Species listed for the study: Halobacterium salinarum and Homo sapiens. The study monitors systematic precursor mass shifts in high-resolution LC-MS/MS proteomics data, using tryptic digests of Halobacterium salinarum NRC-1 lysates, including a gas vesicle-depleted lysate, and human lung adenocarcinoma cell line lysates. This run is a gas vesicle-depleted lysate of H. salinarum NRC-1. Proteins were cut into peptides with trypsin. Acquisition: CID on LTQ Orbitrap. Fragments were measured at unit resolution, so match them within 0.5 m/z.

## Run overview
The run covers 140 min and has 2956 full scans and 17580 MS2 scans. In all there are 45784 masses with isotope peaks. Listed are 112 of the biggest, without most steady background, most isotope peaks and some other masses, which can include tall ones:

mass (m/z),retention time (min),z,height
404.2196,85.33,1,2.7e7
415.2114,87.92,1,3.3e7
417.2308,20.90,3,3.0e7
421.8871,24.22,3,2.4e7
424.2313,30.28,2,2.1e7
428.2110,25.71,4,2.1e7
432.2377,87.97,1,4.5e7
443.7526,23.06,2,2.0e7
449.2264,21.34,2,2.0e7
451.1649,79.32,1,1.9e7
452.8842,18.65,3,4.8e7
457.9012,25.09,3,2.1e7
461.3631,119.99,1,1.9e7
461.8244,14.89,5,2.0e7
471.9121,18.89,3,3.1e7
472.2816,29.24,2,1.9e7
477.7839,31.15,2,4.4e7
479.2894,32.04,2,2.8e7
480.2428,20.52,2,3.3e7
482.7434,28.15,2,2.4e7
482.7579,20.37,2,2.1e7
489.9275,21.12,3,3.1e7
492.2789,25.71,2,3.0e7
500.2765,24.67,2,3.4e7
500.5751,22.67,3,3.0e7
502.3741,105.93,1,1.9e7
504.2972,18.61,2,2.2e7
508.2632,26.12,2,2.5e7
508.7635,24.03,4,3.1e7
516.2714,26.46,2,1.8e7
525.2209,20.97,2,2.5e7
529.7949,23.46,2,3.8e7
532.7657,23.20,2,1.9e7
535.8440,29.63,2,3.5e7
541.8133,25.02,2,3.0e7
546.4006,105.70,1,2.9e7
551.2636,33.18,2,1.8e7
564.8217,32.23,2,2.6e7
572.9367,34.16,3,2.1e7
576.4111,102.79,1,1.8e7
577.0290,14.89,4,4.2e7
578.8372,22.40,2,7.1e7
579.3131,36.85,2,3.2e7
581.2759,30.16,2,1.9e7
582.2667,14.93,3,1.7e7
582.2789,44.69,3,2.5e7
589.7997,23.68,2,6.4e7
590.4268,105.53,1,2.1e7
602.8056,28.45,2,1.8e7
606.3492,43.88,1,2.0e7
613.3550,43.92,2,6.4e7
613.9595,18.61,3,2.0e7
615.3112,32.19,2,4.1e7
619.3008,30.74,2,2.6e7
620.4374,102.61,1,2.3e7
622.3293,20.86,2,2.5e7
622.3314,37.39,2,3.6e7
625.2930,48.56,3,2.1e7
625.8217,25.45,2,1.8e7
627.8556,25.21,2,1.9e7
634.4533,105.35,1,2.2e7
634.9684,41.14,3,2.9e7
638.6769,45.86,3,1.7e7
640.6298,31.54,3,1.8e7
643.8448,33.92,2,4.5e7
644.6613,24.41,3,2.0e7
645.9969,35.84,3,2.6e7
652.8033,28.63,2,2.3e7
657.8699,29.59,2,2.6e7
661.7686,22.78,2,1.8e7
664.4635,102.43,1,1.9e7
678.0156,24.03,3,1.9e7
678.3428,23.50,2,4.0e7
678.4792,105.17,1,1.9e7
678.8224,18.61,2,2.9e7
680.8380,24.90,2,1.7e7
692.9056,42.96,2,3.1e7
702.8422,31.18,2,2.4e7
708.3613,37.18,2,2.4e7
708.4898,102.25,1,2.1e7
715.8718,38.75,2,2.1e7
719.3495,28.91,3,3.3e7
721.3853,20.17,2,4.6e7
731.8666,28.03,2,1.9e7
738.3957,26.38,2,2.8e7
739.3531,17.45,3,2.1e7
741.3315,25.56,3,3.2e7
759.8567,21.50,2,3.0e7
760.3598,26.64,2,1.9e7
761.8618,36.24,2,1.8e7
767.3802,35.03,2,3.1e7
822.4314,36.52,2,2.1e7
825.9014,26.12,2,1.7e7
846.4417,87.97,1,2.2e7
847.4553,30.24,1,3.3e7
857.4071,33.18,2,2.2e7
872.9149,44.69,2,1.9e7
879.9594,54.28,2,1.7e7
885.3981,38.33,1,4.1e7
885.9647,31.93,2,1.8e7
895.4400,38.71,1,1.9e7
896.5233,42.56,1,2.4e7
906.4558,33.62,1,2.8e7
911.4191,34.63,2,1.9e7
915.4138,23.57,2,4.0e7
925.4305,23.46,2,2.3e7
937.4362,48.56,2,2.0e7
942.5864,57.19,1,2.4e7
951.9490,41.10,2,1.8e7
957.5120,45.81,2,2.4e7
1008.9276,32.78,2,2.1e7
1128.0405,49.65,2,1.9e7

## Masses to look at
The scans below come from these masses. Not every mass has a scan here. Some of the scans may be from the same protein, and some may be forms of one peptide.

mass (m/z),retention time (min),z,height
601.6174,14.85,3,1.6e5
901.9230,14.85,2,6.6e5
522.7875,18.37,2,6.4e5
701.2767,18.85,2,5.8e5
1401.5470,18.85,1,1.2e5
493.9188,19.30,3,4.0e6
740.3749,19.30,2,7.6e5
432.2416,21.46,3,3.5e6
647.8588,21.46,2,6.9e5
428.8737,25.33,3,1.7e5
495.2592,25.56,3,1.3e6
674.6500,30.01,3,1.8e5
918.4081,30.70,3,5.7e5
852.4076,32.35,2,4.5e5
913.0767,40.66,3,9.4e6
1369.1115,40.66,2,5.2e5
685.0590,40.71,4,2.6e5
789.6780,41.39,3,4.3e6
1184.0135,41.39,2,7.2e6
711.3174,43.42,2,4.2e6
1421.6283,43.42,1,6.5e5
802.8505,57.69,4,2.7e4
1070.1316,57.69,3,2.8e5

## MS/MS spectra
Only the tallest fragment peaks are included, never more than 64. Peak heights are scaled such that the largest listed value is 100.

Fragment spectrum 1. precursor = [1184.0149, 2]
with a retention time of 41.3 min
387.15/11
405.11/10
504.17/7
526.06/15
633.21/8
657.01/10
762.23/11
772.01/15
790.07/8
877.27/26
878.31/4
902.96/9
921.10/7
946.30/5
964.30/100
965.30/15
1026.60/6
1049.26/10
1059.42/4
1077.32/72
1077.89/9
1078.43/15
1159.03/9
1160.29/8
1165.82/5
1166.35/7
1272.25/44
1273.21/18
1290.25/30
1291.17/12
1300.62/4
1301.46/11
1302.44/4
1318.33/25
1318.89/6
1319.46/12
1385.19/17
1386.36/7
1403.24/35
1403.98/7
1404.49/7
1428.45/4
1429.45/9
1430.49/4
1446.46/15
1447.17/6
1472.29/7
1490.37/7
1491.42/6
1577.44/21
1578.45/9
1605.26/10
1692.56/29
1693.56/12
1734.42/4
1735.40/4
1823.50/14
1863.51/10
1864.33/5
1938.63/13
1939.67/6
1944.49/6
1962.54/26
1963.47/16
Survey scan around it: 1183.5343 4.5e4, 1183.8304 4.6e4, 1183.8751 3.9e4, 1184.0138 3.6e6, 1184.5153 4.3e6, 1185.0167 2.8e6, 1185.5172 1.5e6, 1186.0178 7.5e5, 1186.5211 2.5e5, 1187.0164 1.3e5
Putative peptide: EGEIDMDMQQILSDEEVEEK
Estimated confidence: very strong
Alternatives: none found
Assigned peaks: y3+ = 405.11, y4+ = 504.17, y5+ = 633.21, y6+ = 762.23, y7+ = 877.27, y8+ = 964.30, y9+ = 1077.32, y11+ = 1318.33, y12+ = 1446.46, y13+ = 1577.44, y14+ = 1692.56, y15+ = 1823.50, y16+ = 1938.63, b7+ = 790.07, b8+ = 921.10, b9+ = 1049.26, b11+ = 1290.25, b12+ = 1403.24, b13+ = 1490.37, b14+ = 1605.26, b15+ = 1734.42, b16+ = 1863.51, b17+ = 1962.54, y8-H2O+ = 946.30, y9-H2O+ = 1059.42, y11-NH3+ = 1301.46, y12-H2O+ = 1428.45, y12-NH3+ = 1429.45, b5-H2O+ = 526.06, b6-H2O+ = 657.01, b7-H2O+ = 772.01, b8-H2O+ = 902.96, b10-H2O+ = 1159.03, b10-NH3+ = 1160.29, b11-H2O+ = 1272.25, b12-H2O+ = 1385.19, b13-H2O+ = 1472.29, b17-H2O+ = 1944.49, y7+ isotope = 878.31, y8+ isotope = 965.30, b11-H2O+ isotope = 1273.21, b11+ isotope = 1291.17, y11-NH3+ isotope = 1302.44, y12-NH3+ isotope = 1430.49, b13+ isotope = 1491.42, y13+ isotope = 1578.45, y14+ isotope = 1693.56, b15+ isotope = 1735.40, b16+ isotope = 1864.33, y16+ isotope = 1939.67, b17+ isotope = 1963.47

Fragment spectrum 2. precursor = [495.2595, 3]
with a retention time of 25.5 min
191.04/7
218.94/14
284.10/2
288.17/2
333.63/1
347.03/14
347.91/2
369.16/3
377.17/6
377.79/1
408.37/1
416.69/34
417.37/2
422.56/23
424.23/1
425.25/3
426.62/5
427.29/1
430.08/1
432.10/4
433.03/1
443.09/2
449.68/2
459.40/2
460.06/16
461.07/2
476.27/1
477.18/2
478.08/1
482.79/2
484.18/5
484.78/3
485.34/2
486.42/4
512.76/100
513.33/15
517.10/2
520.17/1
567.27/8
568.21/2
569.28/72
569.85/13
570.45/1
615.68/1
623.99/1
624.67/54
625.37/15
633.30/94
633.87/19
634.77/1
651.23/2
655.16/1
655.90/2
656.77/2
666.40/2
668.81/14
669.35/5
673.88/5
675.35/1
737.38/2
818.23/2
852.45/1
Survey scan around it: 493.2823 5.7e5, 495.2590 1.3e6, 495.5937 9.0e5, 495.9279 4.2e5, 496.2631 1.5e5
Putative peptide: FAQLGDDAVAAHLR
Estimated confidence: very strong
Alternatives: none found
Assigned peaks: y2+ = 288.17, y3+ = 425.25, y5+ = 567.27, y5++ = 284.10, y6+ = 666.40, y7+ = 737.38, y7++ = 369.16, y8++ = 426.62, y9++ = 484.18, y10++ = 512.76, y11++ = 569.28, y12++ = 633.30, y12+++ = 422.56, y13++ = 668.81, b2+ = 218.94, b3+ = 347.03, b4+ = 460.06, b4-NH3+ = 443.09, a2+ = 191.04, a4+ = 432.10, b4+ isotope = 461.07, y5+ isotope = 568.21

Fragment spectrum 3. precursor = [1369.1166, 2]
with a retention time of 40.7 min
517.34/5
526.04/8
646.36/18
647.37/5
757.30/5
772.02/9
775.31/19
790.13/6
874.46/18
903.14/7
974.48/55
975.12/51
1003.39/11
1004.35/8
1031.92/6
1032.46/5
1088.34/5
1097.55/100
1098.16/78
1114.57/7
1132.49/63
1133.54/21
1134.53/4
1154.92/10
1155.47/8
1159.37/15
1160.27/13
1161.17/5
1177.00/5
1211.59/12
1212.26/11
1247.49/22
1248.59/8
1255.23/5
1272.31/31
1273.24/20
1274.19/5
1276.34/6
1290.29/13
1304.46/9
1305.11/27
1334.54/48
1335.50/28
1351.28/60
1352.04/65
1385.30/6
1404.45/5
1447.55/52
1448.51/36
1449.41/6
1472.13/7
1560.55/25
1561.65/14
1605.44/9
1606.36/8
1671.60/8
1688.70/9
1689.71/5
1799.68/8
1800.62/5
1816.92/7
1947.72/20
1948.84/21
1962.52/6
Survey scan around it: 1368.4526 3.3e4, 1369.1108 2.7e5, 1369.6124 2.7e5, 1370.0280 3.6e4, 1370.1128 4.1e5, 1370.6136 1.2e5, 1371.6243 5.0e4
Relative to scan 1, the neutral mass is about 370.20 Da heavier. The peaks in common include that scan's b7+, b11+, b14+ and b17+. Moved by the same mass: that scan's y3+ to 775.31 (y6+ here), y4+ to 874.46 (y7+ here), y5+ to 1003.39 (y8+ here), y6+ to 1132.49 (y9+ here), y7+ to 1247.49 (y10+ here).
Putative peptide: EGEIDMDMQQILSDEEVEEKDVR
Estimated confidence: very strong
Alternatives: none found
Assigned peaks: y4+ = 517.34, y5+ = 646.36, y6+ = 775.31, y7+ = 874.46, y8+ = 1003.39, y9+ = 1132.49, y10+ = 1247.49, y11+ = 1334.54, y12+ = 1447.55, y13+ = 1560.55, y14+ = 1688.70, y15+ = 1816.92, y16+ = 1947.72, y16++ = 974.48, y17++ = 1031.92, y18++ = 1097.55, y19++ = 1154.92, y20++ = 1211.59, y21++ = 1276.34, y22++ = 1304.46, b7+ = 790.13, b11+ = 1290.29, b14+ = 1605.44, b17+ = 1962.52, y6-H2O+ = 757.30, y9-H2O+ = 1114.57, y14-NH3+ = 1671.60, y15-NH3+ = 1799.68, b5-H2O+ = 526.04, b8-H2O+ = 903.14, b10-H2O+ = 1159.37, b11-H2O+ = 1272.31, b7-H2O+ or y13-H2O++ = 772.02, y5+ isotope = 647.37, y8+ isotope = 1004.35, y9+ isotope = 1133.54, y10+ isotope = 1248.59, b11-H2O+ isotope = 1273.24, y11+ isotope = 1335.50, y12+ isotope = 1448.51, y13+ isotope = 1561.65, b14+ isotope = 1606.36, y14+ isotope = 1689.71, y15-NH3+ isotope = 1800.62, y16+ isotope = 1948.84

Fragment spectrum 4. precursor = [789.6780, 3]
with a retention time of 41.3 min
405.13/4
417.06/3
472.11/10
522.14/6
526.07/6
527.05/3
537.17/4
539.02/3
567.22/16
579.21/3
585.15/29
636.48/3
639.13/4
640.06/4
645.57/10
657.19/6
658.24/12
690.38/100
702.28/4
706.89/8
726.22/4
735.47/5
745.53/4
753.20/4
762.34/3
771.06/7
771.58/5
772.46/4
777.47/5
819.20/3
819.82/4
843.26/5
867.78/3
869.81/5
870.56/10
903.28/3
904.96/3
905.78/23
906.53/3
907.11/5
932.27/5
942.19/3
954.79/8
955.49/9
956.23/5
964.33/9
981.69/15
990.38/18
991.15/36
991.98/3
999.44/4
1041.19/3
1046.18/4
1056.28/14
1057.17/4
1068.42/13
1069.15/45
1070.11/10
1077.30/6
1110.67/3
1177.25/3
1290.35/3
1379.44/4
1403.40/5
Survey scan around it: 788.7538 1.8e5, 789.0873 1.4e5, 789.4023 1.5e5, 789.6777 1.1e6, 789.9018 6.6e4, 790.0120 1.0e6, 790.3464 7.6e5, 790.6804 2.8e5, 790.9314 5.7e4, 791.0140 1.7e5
The same neutral mass as scan 1, in a different charge state and at about the same time. The peaks in common include that scan's y3+, y6+ and y8+.
Putative peptide: EGEIDMDMQQILSDEEVEEK
Estimated confidence: strong
Alternatives: none found
Assigned peaks: y3+ = 405.13, y6+ = 762.34, y8+ = 964.33, b11++ = 645.57, b12++ = 702.28, b17++ = 981.69, b6-H2O+ = 657.19, b6-NH3+ = 658.24

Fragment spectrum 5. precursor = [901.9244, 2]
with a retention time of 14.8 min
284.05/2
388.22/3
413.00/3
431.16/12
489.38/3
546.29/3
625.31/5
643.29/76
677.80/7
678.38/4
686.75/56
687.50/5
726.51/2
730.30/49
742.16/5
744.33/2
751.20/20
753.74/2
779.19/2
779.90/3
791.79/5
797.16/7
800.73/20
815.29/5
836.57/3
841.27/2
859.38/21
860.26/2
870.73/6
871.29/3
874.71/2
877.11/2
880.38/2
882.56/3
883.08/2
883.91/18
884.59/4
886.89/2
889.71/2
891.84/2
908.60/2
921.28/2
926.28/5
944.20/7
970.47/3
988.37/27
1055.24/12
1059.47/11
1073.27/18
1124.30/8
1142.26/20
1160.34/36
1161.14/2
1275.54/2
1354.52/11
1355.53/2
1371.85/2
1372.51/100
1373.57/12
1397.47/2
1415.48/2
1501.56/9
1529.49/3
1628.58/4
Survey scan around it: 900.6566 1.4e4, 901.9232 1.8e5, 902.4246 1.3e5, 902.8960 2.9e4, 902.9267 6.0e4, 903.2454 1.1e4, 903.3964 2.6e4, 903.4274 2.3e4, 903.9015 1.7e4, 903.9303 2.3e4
Putative peptide: TTVEPDTAEESPGTNVR
Estimated confidence: very strong
Alternatives: none found
Assigned peaks: y3+ = 388.22, y4+ = 489.38, y5+ = 546.29, y6+ = 643.29, y7+ = 730.30, y8+ = 859.38, y9+ = 988.37, y10+ = 1059.47, y12+ = 1275.54, y13+ = 1372.51, y13++ = 686.75, y14+ = 1501.56, y14++ = 751.20, y15++ = 800.73, b4+ = 431.16, b7+ = 744.33, b8+ = 815.29, b9+ = 944.20, b10+ = 1073.27, b14+ = 1415.48, b15+ = 1529.49, b16+ = 1628.58, y8-H2O+ = 841.27, y9-H2O+ = 970.47, y13-H2O+ = 1354.52, y13-H2O++ = 677.80, y15-H2O++ = 791.79, b3-H2O+ = 284.05, b4-H2O+ = 413.00, b8-H2O+ = 797.16, b9-H2O+ = 926.28, b10-H2O+ = 1055.24, b11-H2O+ = 1142.26, b14-H2O+ = 1397.47, y11+ or b11+ = 1160.34, y8+ isotope = 860.26, y13+ isotope = 1373.57

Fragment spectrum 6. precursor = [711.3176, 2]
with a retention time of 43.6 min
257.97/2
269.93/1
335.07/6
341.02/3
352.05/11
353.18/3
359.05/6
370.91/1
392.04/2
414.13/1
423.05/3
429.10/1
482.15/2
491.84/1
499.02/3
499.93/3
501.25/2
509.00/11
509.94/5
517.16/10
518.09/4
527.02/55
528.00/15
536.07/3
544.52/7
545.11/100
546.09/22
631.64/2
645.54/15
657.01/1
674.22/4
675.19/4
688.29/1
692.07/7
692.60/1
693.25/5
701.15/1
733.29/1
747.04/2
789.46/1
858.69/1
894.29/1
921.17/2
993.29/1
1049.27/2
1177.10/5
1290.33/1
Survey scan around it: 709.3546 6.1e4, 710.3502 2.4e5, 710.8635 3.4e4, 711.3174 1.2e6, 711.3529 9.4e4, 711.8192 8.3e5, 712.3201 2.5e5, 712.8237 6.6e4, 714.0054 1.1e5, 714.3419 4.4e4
Relative to scan 1, this peptide measures about 945.39 Da lighter. Shared peaks include that scan's b8+ and b9+. Moved by the same mass: scan 1's y12+ to 501.25 (y4+ here).
Putative peptide: EGEIDMDMQQIL
Estimated confidence: strong
Alternatives: none found
Assigned peaks: y4+ = 501.25, b6+ = 675.19, b8+ = 921.17, b9+ = 1049.27

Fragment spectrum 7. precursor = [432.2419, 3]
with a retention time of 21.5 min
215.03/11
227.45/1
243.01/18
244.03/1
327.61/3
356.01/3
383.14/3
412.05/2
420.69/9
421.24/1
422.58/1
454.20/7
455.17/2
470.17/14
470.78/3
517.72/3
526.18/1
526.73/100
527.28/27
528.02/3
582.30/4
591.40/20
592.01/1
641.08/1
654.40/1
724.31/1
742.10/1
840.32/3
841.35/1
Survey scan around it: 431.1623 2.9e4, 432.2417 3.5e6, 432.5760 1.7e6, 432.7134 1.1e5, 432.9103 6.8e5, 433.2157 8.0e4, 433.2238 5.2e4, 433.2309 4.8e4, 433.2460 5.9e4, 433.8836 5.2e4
Putative peptide: IELVADTVAAHR
Estimated confidence: very strong
Alternatives: none found
Assigned peaks: y3+ = 383.14, y4+ = 454.20, y6++ = 327.61, y8+ = 840.32, y8++ = 420.69, y9++ = 470.17, y10++ = 526.73, y11++ = 591.40, b2+ = 243.01, b3+ = 356.01, y10-H2O++ = 517.72, y11-H2O++ = 582.30, a2+ = 215.03

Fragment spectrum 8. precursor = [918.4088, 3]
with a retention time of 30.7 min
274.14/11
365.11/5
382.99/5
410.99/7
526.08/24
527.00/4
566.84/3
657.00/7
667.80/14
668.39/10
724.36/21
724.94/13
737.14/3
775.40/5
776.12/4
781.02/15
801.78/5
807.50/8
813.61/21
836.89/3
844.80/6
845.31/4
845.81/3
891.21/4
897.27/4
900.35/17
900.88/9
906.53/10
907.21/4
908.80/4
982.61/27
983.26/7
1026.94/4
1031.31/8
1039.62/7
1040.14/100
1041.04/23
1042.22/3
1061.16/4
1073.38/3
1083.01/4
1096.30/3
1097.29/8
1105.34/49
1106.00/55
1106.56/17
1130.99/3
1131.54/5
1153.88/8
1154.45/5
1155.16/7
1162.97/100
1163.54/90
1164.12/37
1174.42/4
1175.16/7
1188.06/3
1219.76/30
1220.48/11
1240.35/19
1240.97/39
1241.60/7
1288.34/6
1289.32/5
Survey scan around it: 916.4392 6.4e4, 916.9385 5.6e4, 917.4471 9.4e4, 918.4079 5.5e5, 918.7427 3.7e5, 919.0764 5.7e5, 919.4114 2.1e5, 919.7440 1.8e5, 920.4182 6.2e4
Relative to scan 3, the neutral mass is about 15.99 Da heavier. Recurring here: that scan's y6+. Shifted by that mass, divided by the ion's charge: scan 3's y16++ to 982.61, y17++ to 1040.14, y18++ to 1106.00, y19++ to 1162.97, y20++ to 1219.76.
Putative peptide: EGEIDMDM(ox)QQILSDEEVEEKDVR
Estimated confidence: very strong
Alternatives: none found
Assigned peaks: y2+ = 274.14, y6+ = 775.40, y9++ = 566.84, y11++ = 667.80, y12++ = 724.36, y13++ = 781.02, y16++ = 982.61, y17++ = 1040.14, y18++ = 1106.00, y19++ = 1162.97, y20++ = 1219.76, y20+++ = 813.61, b21++ = 1240.97, b5-H2O+ = 526.08, y15-H2O++ or y15-NH3++ = 900.35, y17-H2O++ or y17-NH3++ = 1031.31, b5-H2O+ isotope = 527.00

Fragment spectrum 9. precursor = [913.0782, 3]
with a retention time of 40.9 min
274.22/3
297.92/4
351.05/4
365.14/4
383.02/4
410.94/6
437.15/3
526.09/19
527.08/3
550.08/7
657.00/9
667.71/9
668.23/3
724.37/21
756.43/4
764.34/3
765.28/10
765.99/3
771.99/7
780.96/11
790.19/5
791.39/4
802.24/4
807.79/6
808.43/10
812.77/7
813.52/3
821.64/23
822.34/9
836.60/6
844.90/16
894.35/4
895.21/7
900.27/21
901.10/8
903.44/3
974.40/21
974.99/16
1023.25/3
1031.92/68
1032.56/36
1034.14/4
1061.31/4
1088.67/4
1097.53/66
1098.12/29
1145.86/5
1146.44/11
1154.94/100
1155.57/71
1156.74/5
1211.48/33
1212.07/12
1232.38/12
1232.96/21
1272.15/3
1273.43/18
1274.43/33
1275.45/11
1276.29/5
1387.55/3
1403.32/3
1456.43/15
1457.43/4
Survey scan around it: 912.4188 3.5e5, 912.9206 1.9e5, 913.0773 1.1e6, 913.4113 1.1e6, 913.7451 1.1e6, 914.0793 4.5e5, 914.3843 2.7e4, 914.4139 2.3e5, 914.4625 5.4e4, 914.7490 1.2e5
Same neutral mass as scan 3, in a different charge state and at about the same time. Recurring here: that scan's b7+, y16++, y17++, y18++, y19++ and y20++.
Putative peptide: EGEIDMDMQQILSDEEVEEKDVR
Estimated confidence: very strong
Alternatives: none found
Assigned peaks: y2+ = 274.22, y11++ = 667.71, y12++ = 724.37, y13++ = 780.96, y14++ = 844.90, y16++ = 974.40, y17++ = 1031.92, y18++ = 1097.53, y19++ = 1154.94, y20++ = 1211.48, y20+++ = 808.43, b7+ = 790.19, b21++ = 1232.96, y18-H2O++ = 1088.67, b5-H2O+ = 526.09, b8-H2O+ = 903.44, y15-H2O++ or y15-NH3++ = 900.27, y19-H2O++ or y19-NH3++ = 1146.44, b5-H2O+ isotope = 527.08

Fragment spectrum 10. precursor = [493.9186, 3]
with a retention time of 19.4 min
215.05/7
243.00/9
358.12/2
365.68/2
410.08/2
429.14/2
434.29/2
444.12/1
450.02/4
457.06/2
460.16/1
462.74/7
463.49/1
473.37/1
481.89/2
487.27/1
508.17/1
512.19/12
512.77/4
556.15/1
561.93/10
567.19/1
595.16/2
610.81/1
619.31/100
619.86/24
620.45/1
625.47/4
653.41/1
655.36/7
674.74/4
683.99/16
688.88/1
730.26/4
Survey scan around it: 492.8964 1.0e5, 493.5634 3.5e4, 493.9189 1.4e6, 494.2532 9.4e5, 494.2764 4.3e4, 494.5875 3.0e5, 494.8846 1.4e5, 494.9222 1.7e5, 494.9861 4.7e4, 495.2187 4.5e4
Putative peptide: LEDVVGHPDITER
Estimated confidence: very strong
Alternatives: none found
Assigned peaks: y6+ = 730.26, y6++ = 365.68, y8++ = 462.74, y9++ = 512.19, y10++ = 561.93, y11++ = 619.31, y12++ = 683.99, b2+ = 243.00, b3+ = 358.12, b9++ = 481.89, y12-H2O++ = 674.74, b6-H2O+ = 595.16, a2+ = 215.05

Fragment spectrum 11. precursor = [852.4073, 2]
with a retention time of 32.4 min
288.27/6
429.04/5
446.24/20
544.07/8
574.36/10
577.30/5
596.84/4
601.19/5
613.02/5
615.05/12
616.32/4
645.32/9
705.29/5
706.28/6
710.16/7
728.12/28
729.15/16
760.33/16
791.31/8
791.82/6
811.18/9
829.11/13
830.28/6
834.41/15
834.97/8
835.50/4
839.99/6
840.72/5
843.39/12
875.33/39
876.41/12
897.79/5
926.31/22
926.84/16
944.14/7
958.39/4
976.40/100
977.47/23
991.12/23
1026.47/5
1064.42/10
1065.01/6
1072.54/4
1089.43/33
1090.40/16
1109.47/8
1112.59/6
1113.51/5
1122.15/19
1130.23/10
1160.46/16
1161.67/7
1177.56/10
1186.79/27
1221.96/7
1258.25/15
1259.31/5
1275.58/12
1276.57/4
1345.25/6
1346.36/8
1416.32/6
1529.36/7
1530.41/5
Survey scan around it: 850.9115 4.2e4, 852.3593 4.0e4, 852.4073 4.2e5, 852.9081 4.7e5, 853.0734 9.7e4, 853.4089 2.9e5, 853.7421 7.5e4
Putative peptide: LDEADALTDDAQSALR
Estimated confidence: very strong
Alternatives: none found
Assigned peaks: y2+ = 288.27, y4+ = 446.24, y5+ = 574.36, y6+ = 645.32, y7+ = 760.33, y8+ = 875.33, y9+ = 976.40, y10+ = 1089.43, y11+ = 1160.46, y12+ = 1275.58, y13+ = 1346.36, b5+ = 544.07, b6+ = 615.05, b7+ = 728.12, b8+ = 829.11, b9+ = 944.14, b11+ = 1130.23, b12+ = 1258.25, b14+ = 1416.32, y9-H2O+ = 958.39, y10-NH3+ = 1072.54, b7-H2O+ = 710.16, b8-H2O+ = 811.18, b9-H2O+ = 926.31, precursor-H2O++ = 843.39, b7+ isotope = 729.15, b8+ isotope = 830.28, y8+ isotope = 876.41, y9+ isotope = 977.47, y10+ isotope = 1090.40, b12+ isotope = 1259.31, y12+ isotope = 1276.57

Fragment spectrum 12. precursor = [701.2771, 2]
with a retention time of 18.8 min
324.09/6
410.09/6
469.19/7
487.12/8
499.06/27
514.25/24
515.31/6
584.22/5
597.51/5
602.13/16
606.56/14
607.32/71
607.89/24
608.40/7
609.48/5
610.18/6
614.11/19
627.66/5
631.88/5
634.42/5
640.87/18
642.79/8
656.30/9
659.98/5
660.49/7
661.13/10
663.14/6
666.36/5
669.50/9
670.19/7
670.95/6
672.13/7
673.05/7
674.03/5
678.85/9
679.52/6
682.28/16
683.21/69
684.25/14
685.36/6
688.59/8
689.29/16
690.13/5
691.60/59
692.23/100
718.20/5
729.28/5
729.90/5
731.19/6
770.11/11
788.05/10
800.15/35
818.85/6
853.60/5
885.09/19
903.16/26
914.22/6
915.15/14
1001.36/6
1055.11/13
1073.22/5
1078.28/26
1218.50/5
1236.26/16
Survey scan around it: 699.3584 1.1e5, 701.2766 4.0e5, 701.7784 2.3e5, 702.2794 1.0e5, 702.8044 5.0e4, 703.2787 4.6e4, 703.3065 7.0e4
Putative peptide: AADAGLDGEDYGTM(ox)
Estimated confidence: very strong
Alternatives: none found
Assigned peaks: y3+ = 324.09, y4+ = 487.12, y5+ = 602.13, y6+ = 731.19, y7+ = 788.05, y8+ = 903.16, y10+ = 1073.22, b6+ = 499.06, b7+ = 614.11, b9+ = 800.15, b10+ = 915.15, b11+ = 1078.28, b13+ = 1236.26, y7-H2O+ = 770.11, y8-H2O+ = 885.09, precursor-H2O++ = 692.23

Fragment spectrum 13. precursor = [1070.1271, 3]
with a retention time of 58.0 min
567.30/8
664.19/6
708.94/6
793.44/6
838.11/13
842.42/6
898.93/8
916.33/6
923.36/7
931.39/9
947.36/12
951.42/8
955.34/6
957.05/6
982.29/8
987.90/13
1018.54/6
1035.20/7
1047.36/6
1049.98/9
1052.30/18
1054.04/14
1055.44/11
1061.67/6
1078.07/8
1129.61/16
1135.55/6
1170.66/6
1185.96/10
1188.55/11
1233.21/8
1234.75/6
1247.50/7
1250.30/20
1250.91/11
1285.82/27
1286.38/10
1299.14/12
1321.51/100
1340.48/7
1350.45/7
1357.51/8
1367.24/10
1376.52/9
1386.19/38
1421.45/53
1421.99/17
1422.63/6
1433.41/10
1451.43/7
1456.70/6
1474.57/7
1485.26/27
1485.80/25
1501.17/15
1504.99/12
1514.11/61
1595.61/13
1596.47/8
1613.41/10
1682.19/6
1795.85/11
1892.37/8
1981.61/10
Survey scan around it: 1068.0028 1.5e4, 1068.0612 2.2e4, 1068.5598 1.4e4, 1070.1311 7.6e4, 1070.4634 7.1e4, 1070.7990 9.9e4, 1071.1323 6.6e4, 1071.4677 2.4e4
Putative peptide: AADAGLDGEDYGTMEVAEGEYILEAAEAQGY
Estimated confidence: strong
Alternatives: none found
Assigned peaks: y5+ = 567.30, y8+ = 838.11, y9+ = 951.42, b12+ = 1135.55, b16+ = 1595.61, b18+ = 1795.85, b20+ = 1981.61, b22++ = 1129.61, b23++ = 1185.96, b24++ = 1250.91, b25++ = 1286.38, b26++ = 1321.51, b27++ = 1386.19, b28++ = 1421.45, b29++ = 1485.80, b30++ = 1514.11, y10-NH3+ = 1047.36, b20-H2O++ = 982.29, b16+ isotope = 1596.47

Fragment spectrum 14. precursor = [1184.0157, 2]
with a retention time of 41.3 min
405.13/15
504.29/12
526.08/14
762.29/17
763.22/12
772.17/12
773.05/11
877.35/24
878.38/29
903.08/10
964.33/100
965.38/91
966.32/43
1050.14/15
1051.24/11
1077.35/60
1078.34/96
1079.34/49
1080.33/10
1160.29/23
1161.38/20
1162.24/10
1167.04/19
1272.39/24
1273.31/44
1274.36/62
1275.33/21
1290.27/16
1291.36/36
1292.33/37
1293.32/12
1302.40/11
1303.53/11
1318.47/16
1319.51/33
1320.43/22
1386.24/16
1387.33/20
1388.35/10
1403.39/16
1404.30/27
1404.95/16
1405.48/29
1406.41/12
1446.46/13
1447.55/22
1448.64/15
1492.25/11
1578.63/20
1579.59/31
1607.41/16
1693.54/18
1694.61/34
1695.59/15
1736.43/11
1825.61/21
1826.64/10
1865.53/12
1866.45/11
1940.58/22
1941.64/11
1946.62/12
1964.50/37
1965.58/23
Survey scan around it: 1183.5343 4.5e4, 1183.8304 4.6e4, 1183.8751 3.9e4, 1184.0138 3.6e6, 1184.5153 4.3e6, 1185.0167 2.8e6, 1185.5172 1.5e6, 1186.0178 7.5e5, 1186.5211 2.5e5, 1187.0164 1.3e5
The same precursor as scan 1 and at about the same time. The peaks in common include that scan's y3+, y4+, y6+, y7+, y8+, y9+, y11+ and y12+.
Putative peptide: EGEIDMDMQQILSDEEVEEK
Estimated confidence: strong
Alternatives: none found
Assigned peaks: y3+ = 405.13, y4+ = 504.29, y6+ = 762.29, y7+ = 877.35, y8+ = 964.33, y9+ = 1077.35, y11+ = 1318.47, y12+ = 1446.46, b11+ = 1290.27, b12+ = 1403.39, b5-H2O+ = 526.08, b7-H2O+ = 772.17, b10-NH3+ = 1160.29, b11-H2O+ = 1272.39, b10-NH3+ isotope = 1161.38

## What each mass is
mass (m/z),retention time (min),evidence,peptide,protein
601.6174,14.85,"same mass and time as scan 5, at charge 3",TTVEPDTAEESPGTNVR,DUF7975 domain-containing protein (Q9HPA8)
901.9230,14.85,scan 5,TTVEPDTAEESPGTNVR,DUF7975 domain-containing protein (Q9HPA8)
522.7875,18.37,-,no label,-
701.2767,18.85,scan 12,AADAGLDGEDYGTM(ox),fdx
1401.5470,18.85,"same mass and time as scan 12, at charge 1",AADAGLDGEDYGTM(ox),fdx
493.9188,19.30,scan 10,LEDVVGHPDITER,rfcS
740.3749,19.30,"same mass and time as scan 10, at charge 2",LEDVVGHPDITER,rfcS
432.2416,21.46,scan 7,IELVADTVAAHR,DUF7975 domain-containing protein (Q9HPA8)
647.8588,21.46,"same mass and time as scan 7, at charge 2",IELVADTVAAHR,DUF7975 domain-containing protein (Q9HPA8)
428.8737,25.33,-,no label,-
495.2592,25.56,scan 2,FAQLGDDAVAAHLR,rfcS
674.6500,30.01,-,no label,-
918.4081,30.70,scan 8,EGEIDMDM(ox)QQILSDEEVEEKDVR,fdx
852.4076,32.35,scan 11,LDEADALTDDAQSALR,rfcS
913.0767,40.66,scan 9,EGEIDMDMQQILSDEEVEEKDVR,fdx
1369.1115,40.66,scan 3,EGEIDMDMQQILSDEEVEEKDVR,fdx
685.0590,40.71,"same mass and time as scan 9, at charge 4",EGEIDMDMQQILSDEEVEEKDVR,fdx
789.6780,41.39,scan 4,EGEIDMDMQQILSDEEVEEK,fdx
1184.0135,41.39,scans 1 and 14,EGEIDMDMQQILSDEEVEEK,fdx
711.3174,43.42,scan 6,EGEIDMDMQQIL,fdx
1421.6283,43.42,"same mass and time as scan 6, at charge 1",EGEIDMDMQQIL,fdx
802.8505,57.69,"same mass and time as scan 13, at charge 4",AADAGLDGEDYGTMEVAEGEYILEAAEAQGY,fdx
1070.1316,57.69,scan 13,AADAGLDGEDYGTMEVAEGEYILEAAEAQGY,fdx

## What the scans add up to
- Scans 1, 3, 4, 6, 8, 9, 12, 13 and 14: 5 peptides of Ferredoxin (fdx, P00216). These scans cover residues 28-58 and 78-100 of its 129 residues.
- Scans 2, 10 and 11: 3 peptides of Replication factor C small subunit (rfcS, Q9HN27). These scans cover residues 21-33, 112-127 and 162-175 of its 322 residues.
- Scans 5 and 7: 2 peptides of DUF7975 domain-containing protein (VNG_1723H, Q9HPA8). These scans cover residues 13-24 and 85-101 of its 136 residues.